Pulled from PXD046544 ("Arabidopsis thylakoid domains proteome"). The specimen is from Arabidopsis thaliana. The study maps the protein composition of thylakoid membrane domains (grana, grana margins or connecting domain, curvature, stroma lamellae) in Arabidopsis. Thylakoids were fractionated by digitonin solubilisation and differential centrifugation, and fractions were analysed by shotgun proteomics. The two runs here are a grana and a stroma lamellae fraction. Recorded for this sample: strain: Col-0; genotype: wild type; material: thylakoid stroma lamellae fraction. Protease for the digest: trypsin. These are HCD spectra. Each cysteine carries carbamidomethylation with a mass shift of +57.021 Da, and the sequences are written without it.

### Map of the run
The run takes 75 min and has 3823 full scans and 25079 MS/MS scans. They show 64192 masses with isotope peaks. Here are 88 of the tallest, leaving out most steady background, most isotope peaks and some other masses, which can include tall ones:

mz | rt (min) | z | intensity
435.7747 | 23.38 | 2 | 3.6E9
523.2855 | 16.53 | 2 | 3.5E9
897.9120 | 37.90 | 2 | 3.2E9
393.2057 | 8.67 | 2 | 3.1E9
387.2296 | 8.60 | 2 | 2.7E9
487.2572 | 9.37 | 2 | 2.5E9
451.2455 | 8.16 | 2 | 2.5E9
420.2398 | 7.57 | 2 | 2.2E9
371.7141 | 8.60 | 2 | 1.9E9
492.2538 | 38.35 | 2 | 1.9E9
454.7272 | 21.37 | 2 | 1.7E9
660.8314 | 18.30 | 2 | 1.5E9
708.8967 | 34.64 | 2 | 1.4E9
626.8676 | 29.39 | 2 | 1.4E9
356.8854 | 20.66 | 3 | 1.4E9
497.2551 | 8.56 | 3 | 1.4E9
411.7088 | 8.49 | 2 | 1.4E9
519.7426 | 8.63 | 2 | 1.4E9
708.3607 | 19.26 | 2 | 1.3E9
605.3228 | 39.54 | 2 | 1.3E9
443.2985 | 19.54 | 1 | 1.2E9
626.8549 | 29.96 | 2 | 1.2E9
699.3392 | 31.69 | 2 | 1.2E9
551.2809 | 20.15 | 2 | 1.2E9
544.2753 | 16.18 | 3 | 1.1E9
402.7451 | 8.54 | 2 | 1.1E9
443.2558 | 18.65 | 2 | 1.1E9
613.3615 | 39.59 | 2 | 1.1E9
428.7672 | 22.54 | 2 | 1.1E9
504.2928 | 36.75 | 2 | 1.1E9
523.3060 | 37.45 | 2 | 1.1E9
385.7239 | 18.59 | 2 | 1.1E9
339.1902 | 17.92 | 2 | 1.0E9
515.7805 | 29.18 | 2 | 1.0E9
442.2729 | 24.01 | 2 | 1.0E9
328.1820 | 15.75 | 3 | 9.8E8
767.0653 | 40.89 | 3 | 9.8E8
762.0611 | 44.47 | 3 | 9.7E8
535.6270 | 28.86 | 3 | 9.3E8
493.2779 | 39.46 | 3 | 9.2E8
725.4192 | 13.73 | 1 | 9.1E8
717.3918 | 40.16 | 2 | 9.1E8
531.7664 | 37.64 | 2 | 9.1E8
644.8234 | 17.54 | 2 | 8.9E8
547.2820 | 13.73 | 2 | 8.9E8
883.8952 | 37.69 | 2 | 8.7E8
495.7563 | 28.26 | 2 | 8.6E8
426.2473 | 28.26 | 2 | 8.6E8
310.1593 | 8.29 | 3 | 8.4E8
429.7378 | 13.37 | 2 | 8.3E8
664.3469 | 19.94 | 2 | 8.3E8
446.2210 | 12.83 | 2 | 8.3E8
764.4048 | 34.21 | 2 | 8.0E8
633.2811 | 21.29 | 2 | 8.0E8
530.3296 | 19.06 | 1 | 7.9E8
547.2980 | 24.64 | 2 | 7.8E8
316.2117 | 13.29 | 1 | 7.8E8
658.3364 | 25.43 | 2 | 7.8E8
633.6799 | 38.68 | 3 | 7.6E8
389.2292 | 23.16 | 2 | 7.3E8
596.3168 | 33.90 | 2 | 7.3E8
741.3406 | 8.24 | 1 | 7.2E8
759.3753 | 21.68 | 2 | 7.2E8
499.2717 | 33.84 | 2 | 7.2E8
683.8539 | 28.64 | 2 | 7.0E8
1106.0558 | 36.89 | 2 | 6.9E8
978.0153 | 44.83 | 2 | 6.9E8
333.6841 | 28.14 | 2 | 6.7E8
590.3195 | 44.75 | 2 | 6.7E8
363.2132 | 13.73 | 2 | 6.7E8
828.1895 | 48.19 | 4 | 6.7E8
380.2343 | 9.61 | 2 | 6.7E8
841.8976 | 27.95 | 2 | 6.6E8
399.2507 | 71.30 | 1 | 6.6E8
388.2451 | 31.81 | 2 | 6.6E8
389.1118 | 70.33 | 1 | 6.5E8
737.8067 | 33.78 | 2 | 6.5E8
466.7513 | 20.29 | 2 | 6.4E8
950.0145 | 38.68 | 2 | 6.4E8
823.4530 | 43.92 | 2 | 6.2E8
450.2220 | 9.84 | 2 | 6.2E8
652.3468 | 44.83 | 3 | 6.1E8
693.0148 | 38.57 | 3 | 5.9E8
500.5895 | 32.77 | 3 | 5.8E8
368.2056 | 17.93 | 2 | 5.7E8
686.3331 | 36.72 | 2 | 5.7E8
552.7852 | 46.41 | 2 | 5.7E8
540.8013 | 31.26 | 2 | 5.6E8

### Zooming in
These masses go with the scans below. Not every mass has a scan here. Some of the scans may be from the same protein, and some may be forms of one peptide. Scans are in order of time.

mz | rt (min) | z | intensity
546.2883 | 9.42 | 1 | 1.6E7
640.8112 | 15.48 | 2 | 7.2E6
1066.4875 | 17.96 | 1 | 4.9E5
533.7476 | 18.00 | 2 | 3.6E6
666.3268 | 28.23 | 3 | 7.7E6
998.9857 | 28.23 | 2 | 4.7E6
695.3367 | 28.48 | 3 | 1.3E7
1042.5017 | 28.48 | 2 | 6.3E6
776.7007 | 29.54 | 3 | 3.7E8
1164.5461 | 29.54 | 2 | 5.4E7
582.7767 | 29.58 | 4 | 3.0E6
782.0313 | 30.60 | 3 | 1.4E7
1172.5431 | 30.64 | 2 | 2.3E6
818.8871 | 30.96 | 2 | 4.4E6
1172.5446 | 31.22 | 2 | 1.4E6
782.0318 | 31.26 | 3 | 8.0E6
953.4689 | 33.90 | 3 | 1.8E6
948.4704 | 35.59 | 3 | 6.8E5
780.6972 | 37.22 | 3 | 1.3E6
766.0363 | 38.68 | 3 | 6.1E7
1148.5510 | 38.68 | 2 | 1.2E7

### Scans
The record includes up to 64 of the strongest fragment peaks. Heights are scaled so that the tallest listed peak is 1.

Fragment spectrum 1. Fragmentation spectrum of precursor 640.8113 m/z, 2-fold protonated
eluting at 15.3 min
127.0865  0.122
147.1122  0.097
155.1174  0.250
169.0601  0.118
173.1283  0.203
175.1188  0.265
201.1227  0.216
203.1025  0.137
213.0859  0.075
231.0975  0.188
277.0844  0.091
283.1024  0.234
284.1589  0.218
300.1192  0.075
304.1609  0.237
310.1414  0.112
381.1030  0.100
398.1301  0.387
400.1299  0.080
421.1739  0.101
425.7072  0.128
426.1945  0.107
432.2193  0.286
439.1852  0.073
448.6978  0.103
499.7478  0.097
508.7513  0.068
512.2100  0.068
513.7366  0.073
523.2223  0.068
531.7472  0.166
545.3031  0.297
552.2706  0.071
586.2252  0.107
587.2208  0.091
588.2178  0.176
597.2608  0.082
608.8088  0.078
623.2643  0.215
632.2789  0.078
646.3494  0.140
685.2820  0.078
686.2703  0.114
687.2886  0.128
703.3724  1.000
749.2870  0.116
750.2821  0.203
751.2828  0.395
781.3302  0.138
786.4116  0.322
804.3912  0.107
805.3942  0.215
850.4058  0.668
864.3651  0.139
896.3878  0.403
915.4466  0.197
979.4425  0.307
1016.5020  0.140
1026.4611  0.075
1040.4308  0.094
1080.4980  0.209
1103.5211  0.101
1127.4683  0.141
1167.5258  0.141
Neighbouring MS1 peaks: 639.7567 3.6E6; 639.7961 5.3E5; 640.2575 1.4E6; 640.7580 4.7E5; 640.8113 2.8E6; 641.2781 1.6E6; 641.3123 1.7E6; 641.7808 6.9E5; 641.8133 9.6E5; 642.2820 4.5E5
Possible peptides: {"LSTEM(ox)GTLQER": "very strong"}
Peak labels:
a2 173.13
y1 175.12
b2 201.12
b3-H2O 284.16
y2 304.16
y7++ 425.71
y3 432.22
y9-H2O++ 531.75
y4 545.30
prec-CH4SO++ 608.81
y5 646.35
y6 703.37
y7-CH4SO 786.41
y7 850.41
y8-CH4SO 915.45
y8 979.44
y9-CH4SO 1016.50
y9 1080.50
y10 1167.53

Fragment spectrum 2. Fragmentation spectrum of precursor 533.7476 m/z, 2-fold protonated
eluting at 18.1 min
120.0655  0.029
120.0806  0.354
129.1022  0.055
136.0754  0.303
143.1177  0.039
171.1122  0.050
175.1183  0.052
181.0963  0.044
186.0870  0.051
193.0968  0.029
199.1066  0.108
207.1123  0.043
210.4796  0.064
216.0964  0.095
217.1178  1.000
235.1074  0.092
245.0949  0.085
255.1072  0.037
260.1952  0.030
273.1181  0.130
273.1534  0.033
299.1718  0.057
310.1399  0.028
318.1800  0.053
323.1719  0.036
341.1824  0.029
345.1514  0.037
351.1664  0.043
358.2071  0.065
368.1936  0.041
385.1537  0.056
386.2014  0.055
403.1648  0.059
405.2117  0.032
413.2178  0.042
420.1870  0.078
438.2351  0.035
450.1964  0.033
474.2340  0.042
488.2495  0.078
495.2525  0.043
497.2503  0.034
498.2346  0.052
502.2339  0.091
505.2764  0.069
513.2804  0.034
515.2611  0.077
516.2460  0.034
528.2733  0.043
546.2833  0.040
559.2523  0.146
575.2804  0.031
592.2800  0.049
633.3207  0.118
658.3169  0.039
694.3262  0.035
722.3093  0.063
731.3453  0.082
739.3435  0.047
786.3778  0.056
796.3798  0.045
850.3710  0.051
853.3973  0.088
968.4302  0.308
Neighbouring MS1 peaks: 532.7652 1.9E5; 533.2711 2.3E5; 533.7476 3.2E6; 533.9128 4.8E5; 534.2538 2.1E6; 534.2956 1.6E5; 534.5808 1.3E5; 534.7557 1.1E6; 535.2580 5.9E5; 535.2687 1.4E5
Possible peptides: {"M(ox)PSAVGYQPT": "strong", "MP(ox)SAVGYQPT": "very weak"}
Peak labels (best match):
y1 120.07
imm. Y 136.08
b2-CH4SO 181.10
y2-H2O 199.11
y2 217.12
b2 245.09
b4-H2O 385.15
b4 403.16
b5-CH4SO 438.24
a5 474.23
b6-CH4SO 495.25
b5 502.23
b6 559.25
int. PSAVGY 575.28
b7-CH4SO 658.32
a7 694.33
b7 722.31
b8-CH4SO 786.38
b8 850.37

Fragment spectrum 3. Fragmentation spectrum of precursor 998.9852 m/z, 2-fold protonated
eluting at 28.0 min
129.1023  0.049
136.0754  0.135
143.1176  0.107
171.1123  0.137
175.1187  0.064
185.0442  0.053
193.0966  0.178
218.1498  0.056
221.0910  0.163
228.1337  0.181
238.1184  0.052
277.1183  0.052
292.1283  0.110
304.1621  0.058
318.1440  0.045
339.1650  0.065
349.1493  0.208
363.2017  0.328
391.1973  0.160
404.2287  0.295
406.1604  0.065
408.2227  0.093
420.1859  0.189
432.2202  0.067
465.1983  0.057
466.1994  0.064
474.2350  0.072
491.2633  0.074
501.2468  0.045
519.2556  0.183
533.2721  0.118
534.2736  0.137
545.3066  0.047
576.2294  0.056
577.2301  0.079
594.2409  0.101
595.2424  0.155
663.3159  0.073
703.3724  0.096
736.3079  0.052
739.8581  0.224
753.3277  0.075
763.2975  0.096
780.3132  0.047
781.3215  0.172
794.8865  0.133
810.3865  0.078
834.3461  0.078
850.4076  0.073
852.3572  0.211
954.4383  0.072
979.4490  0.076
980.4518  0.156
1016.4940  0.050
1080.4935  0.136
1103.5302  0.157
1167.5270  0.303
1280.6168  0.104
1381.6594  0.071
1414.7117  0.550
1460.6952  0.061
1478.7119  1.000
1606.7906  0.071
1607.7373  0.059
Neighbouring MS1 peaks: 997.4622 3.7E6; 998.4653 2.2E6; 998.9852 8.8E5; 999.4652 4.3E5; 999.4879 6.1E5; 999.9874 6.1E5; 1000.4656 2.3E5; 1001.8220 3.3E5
Against scan 1, the neutral mass is about 716.35 Da heavier. The peaks in common include that scan's y2, y3, y4, y6, y7, y8, y9 and y10.
Possible peptides: {"AVGYQPTLSTEM(ox)GTLQER": "very strong"}
Peak labels:
imm. Y 136.08
a2 143.12
b2 171.11
y1 175.12
int. GY-CO 193.10
int. GY 221.09
b3 228.13
int. YQ 292.13
y2 304.16
int. GYQ 349.15
a4 363.20
b4 391.20
y3 432.22
a5 491.26
b5-H2O 501.25
b5 519.26
y4 545.31
y6 703.37
y13++ 739.86
y14-H2O++ 794.89
y7 850.41
y8 979.45
y9-CH4SO 1016.49
y9 1080.49
y10-CH4SO 1103.53
y10 1167.53
y11 1280.62
y12 1381.66
y13-CH4SO 1414.71
y13-H2O 1460.70
y13 1478.71

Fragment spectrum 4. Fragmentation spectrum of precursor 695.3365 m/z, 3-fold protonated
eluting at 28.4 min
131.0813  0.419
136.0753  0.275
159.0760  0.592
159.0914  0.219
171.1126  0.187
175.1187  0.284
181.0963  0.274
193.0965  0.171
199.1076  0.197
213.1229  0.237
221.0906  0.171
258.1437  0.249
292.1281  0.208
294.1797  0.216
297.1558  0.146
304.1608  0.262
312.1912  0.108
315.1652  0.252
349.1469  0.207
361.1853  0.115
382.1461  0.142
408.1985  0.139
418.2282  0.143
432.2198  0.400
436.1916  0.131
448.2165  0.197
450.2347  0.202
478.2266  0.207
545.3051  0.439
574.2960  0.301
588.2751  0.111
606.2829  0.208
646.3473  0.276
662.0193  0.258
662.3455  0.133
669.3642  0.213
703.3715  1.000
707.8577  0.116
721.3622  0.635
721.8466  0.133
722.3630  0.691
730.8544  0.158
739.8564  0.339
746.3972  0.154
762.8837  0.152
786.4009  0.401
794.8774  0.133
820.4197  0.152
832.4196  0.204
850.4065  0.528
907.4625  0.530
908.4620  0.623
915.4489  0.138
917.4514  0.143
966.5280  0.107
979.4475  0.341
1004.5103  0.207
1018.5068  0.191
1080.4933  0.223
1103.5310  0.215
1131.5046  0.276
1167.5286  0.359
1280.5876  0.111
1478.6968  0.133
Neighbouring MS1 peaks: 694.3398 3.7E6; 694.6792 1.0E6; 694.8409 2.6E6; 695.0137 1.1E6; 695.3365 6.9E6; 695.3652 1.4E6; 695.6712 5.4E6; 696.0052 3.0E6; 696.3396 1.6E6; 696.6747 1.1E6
Compared with scan 3, this peptide measures about 87.03 Da heavier. The peaks in common include scan 3's y4, y6, y7, y8, y9, y10, y13 and y13++. Shifted by that mass: scan 3's b2 to 258.14 (b3 here), b3 to 315.17 (b4 here), b4 to 478.23 (b5 here), b5 to 606.28 (b6 here).
Possible peptides: {"SAVGYQPTLSTEM(ox)GTLQER": "very strong"}
Peak labels:
a2 131.08
imm. Y 136.08
b2 159.08
int. AV 171.11
y1 175.12
int. PT-H2O 181.10
int. GY-CO 193.10
int. PT 199.11
int. GY 221.09
b3 258.14
int. YQ 292.13
int. PTL-H2O 294.18
b4-H2O 297.16
y2 304.16
int. PTL 312.19
b4 315.17
int. GYQ 349.15
y3 432.22
int. VGYQ 448.22
a5 450.23
b5 478.23
y4 545.31
b6-H2O 588.28
b6 606.28
y5 646.35
y6 703.37
y13-CH4SO++ 707.86
y13-H2O++ 730.85
y13++ 739.86
y14-H2O++ 794.88
y7 850.41
y8-CH4SO 915.45
y8 979.45
b10 1004.51
y9 1080.49
y10-CH4SO 1103.53
y10 1167.53
y13 1478.70

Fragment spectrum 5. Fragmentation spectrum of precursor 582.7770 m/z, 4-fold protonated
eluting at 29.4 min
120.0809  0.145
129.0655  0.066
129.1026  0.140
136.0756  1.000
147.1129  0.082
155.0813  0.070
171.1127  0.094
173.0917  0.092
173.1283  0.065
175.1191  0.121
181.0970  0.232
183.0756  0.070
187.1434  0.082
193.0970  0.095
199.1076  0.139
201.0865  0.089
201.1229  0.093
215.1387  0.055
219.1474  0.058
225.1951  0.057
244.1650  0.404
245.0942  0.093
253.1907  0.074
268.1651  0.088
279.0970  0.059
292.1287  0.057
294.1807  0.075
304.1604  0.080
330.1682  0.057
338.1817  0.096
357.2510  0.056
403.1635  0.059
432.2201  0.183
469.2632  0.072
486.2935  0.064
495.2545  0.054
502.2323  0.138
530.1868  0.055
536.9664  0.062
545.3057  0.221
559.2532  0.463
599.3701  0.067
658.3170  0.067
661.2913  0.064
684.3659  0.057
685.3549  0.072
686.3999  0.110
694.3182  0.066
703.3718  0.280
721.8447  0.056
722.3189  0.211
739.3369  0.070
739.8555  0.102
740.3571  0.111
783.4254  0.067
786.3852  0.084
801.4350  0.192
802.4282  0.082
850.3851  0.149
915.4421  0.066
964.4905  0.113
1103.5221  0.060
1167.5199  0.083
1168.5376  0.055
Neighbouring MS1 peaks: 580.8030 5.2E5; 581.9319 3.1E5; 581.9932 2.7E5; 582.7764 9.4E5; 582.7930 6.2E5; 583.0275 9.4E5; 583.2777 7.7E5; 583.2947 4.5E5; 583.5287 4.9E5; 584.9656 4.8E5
Relative to scan 4, the neutral mass is about 244.09 Da heavier. Shared peaks include that scan's y1, y2, y3, y4, y6, y10 and y13++. Shifted by that mass: that scan's b2 to 403.16 (b4 here), b3 to 502.23 (b5 here), b4 to 559.25 (b6 here), b5 to 722.32 (b7 here), b6 to 850.39 (b8 here).
Possible peptides: {"M(ox)PSAVGYQPTLSTEM(ox)GTLQER": "very strong"}
Peak labels:
imm. Y 136.08
int. AV 171.11
int. LS-CO 173.13
y1 175.12
b2-CH4SO 181.10
int. TL-CO 187.14
int. PT 199.11
int. LS 201.12
int. TL 215.14
b2 245.09
int. YQ 292.13
y2 304.16
b4 403.16
y3 432.22
b6-CH4SO 495.25
b5 502.23
y4 545.31
b6 559.25
b7-CH4SO 658.32
y6-H2O 685.35
a7 694.32
y6 703.37
b7 722.32
y13++ 739.86
y13++ isotope 740.36
b8 850.39
y10 1167.52

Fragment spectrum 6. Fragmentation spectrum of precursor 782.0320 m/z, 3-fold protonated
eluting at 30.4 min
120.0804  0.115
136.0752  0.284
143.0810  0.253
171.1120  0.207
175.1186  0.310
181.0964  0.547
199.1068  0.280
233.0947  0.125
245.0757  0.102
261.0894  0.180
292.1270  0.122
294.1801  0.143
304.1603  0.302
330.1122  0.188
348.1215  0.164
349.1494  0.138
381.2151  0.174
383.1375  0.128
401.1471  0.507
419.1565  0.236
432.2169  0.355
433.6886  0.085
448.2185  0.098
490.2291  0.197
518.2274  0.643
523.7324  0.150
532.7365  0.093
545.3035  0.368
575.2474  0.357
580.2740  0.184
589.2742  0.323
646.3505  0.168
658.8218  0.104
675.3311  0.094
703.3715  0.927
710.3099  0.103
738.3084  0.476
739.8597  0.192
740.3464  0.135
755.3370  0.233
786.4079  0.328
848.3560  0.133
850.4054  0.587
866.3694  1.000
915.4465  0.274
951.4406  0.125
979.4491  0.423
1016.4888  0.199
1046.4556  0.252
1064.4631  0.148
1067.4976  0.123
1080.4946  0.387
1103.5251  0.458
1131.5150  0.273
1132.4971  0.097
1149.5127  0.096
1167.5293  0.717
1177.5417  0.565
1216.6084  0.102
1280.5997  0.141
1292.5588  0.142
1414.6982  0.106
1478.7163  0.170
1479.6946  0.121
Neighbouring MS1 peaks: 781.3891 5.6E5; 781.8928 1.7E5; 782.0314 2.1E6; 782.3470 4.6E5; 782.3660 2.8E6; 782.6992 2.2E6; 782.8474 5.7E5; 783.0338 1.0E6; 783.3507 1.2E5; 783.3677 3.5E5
Relative to scan 5, this peptide measures about 16.00 Da heavier. Shared peaks include that scan's y1, y2, y3, y4, y6, y10 and y13++. Shifted by that mass: that scan's b2 to 261.09, b4 to 419.16, b5 to 518.23, b6 to 575.25, b7 to 738.31.
Possible peptides: {"M(diox)PSAVGYQPTLSTEM(ox)GTLQER": "strong"}
Peak labels:
imm. Y 136.08
int. AV 171.11
y1 175.12
int. PT-H2O 181.10
int. PT 199.11
a2 233.09
b2 261.09
int. YQ 292.13
y2 304.16
b3-H2O 330.11
b3 348.12
int. GYQ 349.15
b4-H2O 401.15
b4 419.16
y3 432.22
int. VGYQ 448.22
y8++ 490.23
b5 518.23
y4 545.30
b6 575.25
y5 646.35
y6 703.37
b7 738.31
y13++ 739.86
y7-CH4SO 786.41
b8-H2O 848.36
y7 850.41
b8 866.37
y8-CH4SO 915.45
y8 979.45
b10-H2O 1046.46
b10 1064.46
y9 1080.49
y10-CH4SO 1103.53
y10-H2O 1149.51
y10 1167.53
b11 1177.54
y11-CH4SO 1216.61
y13 1478.72

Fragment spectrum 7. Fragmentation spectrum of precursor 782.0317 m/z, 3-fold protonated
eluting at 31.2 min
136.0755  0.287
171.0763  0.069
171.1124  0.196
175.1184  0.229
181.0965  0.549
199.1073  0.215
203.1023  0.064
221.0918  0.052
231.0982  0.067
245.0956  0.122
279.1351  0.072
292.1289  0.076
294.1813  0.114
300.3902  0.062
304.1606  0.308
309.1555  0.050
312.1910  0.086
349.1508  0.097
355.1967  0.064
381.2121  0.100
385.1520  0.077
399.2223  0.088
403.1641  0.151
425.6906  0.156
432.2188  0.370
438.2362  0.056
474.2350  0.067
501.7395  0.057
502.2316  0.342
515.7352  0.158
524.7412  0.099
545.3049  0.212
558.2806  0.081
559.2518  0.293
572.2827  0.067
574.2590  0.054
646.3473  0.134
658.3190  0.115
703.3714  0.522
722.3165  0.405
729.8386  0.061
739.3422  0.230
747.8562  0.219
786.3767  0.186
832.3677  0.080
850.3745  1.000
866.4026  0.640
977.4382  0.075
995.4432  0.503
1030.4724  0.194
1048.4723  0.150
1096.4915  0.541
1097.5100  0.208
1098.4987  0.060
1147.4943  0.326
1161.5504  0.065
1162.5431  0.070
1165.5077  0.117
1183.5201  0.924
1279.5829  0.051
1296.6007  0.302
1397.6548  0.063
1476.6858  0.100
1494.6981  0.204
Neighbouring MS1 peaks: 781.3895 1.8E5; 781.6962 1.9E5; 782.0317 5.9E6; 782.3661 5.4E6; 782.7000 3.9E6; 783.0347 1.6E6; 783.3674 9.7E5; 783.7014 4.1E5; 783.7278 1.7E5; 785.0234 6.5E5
The same precursor as scan 6. A modification may sit on another residue here, which would move the fragments between the two sites. Recurring here: scan 6's y1, y2, y3, y4, y5 and y6.
Possible peptides: {"M(ox)PSAVGYQPTLSTEM(diox)GTLQER": "strong"}
Peak labels:
imm. Y 136.08
int. AV 171.11
y1 175.12
b2-CH4SO 181.10
int. PT 199.11
int. TE-CO 203.10
int. GY 221.09
int. TE 231.10
b2 245.10
int. YQ 292.13
int. PTL-H2O 294.18
y2 304.16
int. PTL 312.19
int. GYQ 349.15
int. PSAV 355.20
b4-H2O 385.15
int. PTLS 399.22
b4 403.16
y3 432.22
b5-CH4SO 438.24
a5 474.24
b5 502.23
y4 545.30
b6 559.25
y5 646.35
b7-CH4SO 658.32
y6 703.37
b7 722.32
y13-NH3++ 739.34
y13++ 747.86
b8-CH4SO 786.38
b8-H2O 832.37
b8 850.37
y7 866.40
y8-H2O 977.44
y8 995.44
b10-H2O 1030.47
b10 1048.47
y9 1096.49
b11 1161.55
y10-H2O 1165.51
y10 1183.52
y11-NH3 1279.58
y11 1296.60
y12 1397.65
y13-H2O 1476.69
y13 1494.70

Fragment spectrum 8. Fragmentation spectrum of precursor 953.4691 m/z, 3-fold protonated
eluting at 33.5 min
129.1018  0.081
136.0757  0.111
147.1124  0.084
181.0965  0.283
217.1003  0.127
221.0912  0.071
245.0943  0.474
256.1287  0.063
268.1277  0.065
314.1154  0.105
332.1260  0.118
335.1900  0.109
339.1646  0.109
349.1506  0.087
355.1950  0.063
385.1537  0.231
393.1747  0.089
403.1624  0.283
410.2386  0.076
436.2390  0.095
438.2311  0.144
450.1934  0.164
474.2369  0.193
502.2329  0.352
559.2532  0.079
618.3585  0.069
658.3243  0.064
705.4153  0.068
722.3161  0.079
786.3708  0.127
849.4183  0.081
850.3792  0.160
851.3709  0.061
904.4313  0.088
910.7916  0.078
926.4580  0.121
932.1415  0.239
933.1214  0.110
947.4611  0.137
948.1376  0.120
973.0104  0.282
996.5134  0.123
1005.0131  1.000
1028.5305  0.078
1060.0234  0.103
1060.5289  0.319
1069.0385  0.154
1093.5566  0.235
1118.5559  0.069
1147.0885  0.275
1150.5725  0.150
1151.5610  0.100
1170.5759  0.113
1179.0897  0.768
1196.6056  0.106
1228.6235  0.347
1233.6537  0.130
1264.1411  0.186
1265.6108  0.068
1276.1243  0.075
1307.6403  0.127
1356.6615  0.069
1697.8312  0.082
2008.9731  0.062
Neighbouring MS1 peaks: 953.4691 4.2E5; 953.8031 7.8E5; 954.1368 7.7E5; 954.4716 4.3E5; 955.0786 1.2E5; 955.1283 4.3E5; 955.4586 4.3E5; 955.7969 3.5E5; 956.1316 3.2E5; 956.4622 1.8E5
Relative to scan 5, the neutral mass is about 530.31 Da heavier. The peaks in common include that scan's b2, b4, b5, b6, b7 and b8. Moved by the same mass, divided by the ion's charge: that scan's y1 to 705.42 (y6 here), y10 to 1697.83 (y15 here), y13++ to 1005.01 (y18++ here).
Possible peptides: {"M(ox)PSAVGYQPTLSTEM(ox)GTLQERITSTK": "strong"}
Peak labels:
y1-H2O 129.10
imm. Y 136.08
y1 147.11
b2-CH4SO 181.10
a2 217.10
int. GY 221.09
b2 245.09
int. PSA 256.13
b3-CH4SO 268.13
b3-H2O 314.12
b3 332.13
y3 335.19
b4-CH4SO 339.16
int. GYQ 349.15
int. PSAV 355.20
b4-H2O 385.15
b4 403.16
y4 436.24
b5-CH4SO 438.23
a5 474.24
b5 502.23
b6 559.25
y6 705.42
b7 722.32
b8-CH4SO 786.37
y15++ 849.42
b8 850.38
prec-H2O+++ 947.46
y18-CH4SO++ 973.01
y18-NH3++ 996.51
y18++ 1005.01
y19-H2O++ 1060.02
y19-NH3++ 1060.53
y19++ 1069.04
y21-CH4SO++ 1147.09
y20++ 1150.57
y21-NH3++ 1170.58
y21++ 1179.09
y22++ 1228.62
y23++ 1264.14
y24++ 1307.64
b25++ 1356.66
y15 1697.83

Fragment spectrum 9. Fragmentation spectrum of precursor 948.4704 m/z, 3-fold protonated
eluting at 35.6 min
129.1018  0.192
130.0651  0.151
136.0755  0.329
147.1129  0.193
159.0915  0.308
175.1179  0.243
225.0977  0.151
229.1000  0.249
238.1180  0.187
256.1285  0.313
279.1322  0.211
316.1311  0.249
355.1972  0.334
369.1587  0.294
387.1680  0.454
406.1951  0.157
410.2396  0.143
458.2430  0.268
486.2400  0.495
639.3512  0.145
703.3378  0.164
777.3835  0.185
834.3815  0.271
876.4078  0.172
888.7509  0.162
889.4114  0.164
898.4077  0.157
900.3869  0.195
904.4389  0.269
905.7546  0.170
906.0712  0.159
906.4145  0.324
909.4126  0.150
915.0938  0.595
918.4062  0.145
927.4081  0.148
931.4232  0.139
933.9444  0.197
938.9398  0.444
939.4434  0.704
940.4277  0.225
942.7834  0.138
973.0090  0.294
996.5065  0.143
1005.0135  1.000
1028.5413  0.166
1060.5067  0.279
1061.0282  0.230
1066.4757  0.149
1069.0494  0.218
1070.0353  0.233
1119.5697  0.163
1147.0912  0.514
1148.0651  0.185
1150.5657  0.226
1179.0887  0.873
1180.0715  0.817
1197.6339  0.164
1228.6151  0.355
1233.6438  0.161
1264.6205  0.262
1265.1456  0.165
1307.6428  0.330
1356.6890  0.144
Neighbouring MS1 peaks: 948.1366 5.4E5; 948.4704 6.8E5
Possible peptides: {"MPSAVGYQPTLSTEM(ox)GTLQERITSTK selected as M+1": "strong"}
Peak labels:
y1-H2O 129.10
imm. Y 136.08
y1 147.11
y3-H2O++ 159.09
b2 229.10
int. PSA-H2O 238.12
int. PSA 256.13
b3 316.13
int. PSAV 355.20
b4-H2O 369.16
b4 387.17
a5 458.24
b5 486.24
b8 834.38
b9 931.42
y18-CH4SO++ 973.01
y18-NH3++ 996.51
y18++ 1005.01
y19++ 1069.05
y21-CH4SO++ 1147.09
y20++ 1150.57
y21++ 1179.09
y22++ 1228.62
y24++ 1307.64

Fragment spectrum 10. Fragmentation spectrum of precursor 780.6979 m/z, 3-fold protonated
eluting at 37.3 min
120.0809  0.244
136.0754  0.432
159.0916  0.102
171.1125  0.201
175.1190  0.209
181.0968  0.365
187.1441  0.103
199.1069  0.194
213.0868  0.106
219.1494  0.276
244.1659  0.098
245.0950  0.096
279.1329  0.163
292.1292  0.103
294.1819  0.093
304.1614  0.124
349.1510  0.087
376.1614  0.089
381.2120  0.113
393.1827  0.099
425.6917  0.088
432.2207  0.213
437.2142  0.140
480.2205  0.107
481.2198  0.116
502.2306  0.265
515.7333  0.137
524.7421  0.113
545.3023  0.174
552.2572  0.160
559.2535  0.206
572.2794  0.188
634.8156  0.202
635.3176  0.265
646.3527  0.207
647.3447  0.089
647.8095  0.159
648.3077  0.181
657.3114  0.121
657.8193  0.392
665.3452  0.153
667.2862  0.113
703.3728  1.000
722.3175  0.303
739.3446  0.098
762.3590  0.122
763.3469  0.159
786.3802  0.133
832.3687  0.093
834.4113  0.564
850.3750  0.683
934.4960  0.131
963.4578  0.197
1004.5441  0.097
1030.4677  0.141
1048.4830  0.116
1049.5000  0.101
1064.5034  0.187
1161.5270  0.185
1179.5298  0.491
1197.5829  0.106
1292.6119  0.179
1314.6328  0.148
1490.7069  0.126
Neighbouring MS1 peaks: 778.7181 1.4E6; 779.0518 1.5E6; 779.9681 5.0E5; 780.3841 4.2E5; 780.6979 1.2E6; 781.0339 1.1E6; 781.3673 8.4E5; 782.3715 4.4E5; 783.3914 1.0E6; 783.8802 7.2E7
Relative to scan 5, the neutral mass is about 11.99 Da heavier. Recurring here: scan 5's b6, b7, b8, y1, y2, y3, y4 and y6. Moved by the same mass: scan 5's y10 to 1179.53.
Possible peptides: {"M(ox)PSAVGYQPTLS(fo)TEMGTLQER": "strong"}
Peak labels:
imm. Y 136.08
int. AV 171.11
y1 175.12
b2-CH4SO 181.10
int. PT 199.11
b2 245.10
int. YQ 292.13
y2 304.16
int. GYQ 349.15
y3 432.22
b5 502.23
y4 545.30
b6 559.25
y5 646.35
int. PTLS(fo)TE 657.31
y6 703.37
b7 722.32
b8-CH4SO 786.38
b8-H2O 832.37
y7 834.41
b8 850.38
y8 963.46
b10-H2O 1030.47
b10 1048.48
y9 1064.50
y10-H2O 1161.53
y10 1179.53
y11 1292.61
y13 1490.71

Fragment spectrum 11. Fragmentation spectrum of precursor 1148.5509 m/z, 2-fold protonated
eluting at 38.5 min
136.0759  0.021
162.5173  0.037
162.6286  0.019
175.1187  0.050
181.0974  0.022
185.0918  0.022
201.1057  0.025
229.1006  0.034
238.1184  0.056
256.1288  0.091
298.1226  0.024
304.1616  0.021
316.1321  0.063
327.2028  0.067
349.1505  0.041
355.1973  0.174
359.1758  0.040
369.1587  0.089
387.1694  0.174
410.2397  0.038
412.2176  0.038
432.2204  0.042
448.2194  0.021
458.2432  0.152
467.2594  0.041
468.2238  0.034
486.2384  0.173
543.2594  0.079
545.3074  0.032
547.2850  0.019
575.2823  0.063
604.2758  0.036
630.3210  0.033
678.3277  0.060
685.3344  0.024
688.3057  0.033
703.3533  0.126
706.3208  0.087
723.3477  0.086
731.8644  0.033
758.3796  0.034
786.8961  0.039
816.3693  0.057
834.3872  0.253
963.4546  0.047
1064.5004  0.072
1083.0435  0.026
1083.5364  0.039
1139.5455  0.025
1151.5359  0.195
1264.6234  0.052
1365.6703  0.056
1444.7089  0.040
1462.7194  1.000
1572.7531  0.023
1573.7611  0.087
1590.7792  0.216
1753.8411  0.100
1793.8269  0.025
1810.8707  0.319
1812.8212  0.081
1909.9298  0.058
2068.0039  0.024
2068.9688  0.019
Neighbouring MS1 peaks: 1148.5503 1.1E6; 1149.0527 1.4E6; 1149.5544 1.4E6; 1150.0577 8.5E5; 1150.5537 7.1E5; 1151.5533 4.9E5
Compared with scan 5, this peptide measures about 31.99 Da lighter. Shared peaks include that scan's y1, y2, y3 and y4.
Possible peptides: {"MPSAVGYQPTLSTEMGTLQER": "very strong"}
Peak labels:
imm. Y 136.08
y1 175.12
int. PS 185.09
a2 201.11
b2 229.10
int. PSA-H2O 238.12
int. PSA 256.13
b3-H2O 298.12
y2 304.16
b3 316.13
int. GYQ 349.15
int. PSAV 355.20
a4 359.18
b4-H2O 369.16
b4 387.17
int. PSAVG 412.22
y3 432.22
int. VGYQ 448.22
a5 458.24
b5-H2O 468.22
b5 486.24
b6 543.26
y4 545.31
int. PSAVGY 575.28
a7 678.33
b7-H2O 688.31
b7 706.32
y13-NH3++ 723.35
y13++ 731.86
b8-H2O 816.37
b8 834.39
y8 963.45
y9 1064.50
prec-H2O++ 1139.55
y10 1151.54
y11 1264.62
y12 1365.67
y13-H2O 1444.71
y13 1462.72
y14-NH3 1573.76
y14 1590.78
y15 1753.84
y16-NH3 1793.83
y16 1810.87
y17 1909.93
y19 2068.00

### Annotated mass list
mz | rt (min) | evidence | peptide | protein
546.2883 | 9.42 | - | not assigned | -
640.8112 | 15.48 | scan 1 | LSTEM(ox)GTLQER | atpB
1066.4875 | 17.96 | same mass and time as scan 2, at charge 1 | M(ox)PSAVGYQPT (site uncertain) | atpB
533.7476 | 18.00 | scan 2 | M(ox)PSAVGYQPT (site uncertain) | atpB
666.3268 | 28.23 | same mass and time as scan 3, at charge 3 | AVGYQPTLSTEM(ox)GTLQER | atpB
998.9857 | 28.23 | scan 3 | AVGYQPTLSTEM(ox)GTLQER | atpB
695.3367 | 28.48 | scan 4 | SAVGYQPTLSTEM(ox)GTLQER | atpB
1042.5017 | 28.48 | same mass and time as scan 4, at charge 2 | SAVGYQPTLSTEM(ox)GTLQER | atpB
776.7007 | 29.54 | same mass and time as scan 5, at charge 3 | M(ox)PSAVGYQPTLSTEM(ox)GTLQER | atpB
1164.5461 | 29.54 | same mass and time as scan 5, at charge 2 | M(ox)PSAVGYQPTLSTEM(ox)GTLQER | atpB
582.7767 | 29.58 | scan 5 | M(ox)PSAVGYQPTLSTEM(ox)GTLQER | atpB
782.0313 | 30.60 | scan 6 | M(diox)PSAVGYQPTLSTEM(ox)GTLQER | atpB
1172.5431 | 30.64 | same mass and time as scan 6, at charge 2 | M(diox)PSAVGYQPTLSTEM(ox)GTLQER | atpB
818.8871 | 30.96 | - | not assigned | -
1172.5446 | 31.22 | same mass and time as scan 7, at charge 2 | M(ox)PSAVGYQPTLSTEM(diox)GTLQER | atpB
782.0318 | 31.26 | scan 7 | M(ox)PSAVGYQPTLSTEM(diox)GTLQER | atpB
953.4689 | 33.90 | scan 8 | M(ox)PSAVGYQPTLSTEM(ox)GTLQERITSTK | atpB
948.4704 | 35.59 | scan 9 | MPSAVGYQPTLSTEM(ox)GTLQERITSTK selected as M+1 | atpB
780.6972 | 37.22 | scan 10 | M(ox)PSAVGYQPTLS(fo)TEMGTLQER | atpB
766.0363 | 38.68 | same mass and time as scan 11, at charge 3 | MPSAVGYQPTLSTEMGTLQER | atpB
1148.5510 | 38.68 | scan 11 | MPSAVGYQPTLSTEMGTLQER | atpB

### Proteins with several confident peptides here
- Scans 1, 2, 3, 4, 5, 6, 7, 8, 9, 10 and 11: 6 peptides of ATP synthase subunit beta, chloroplastic (atpB, P19366). These scans cover residues 292-317 of its 498 residues.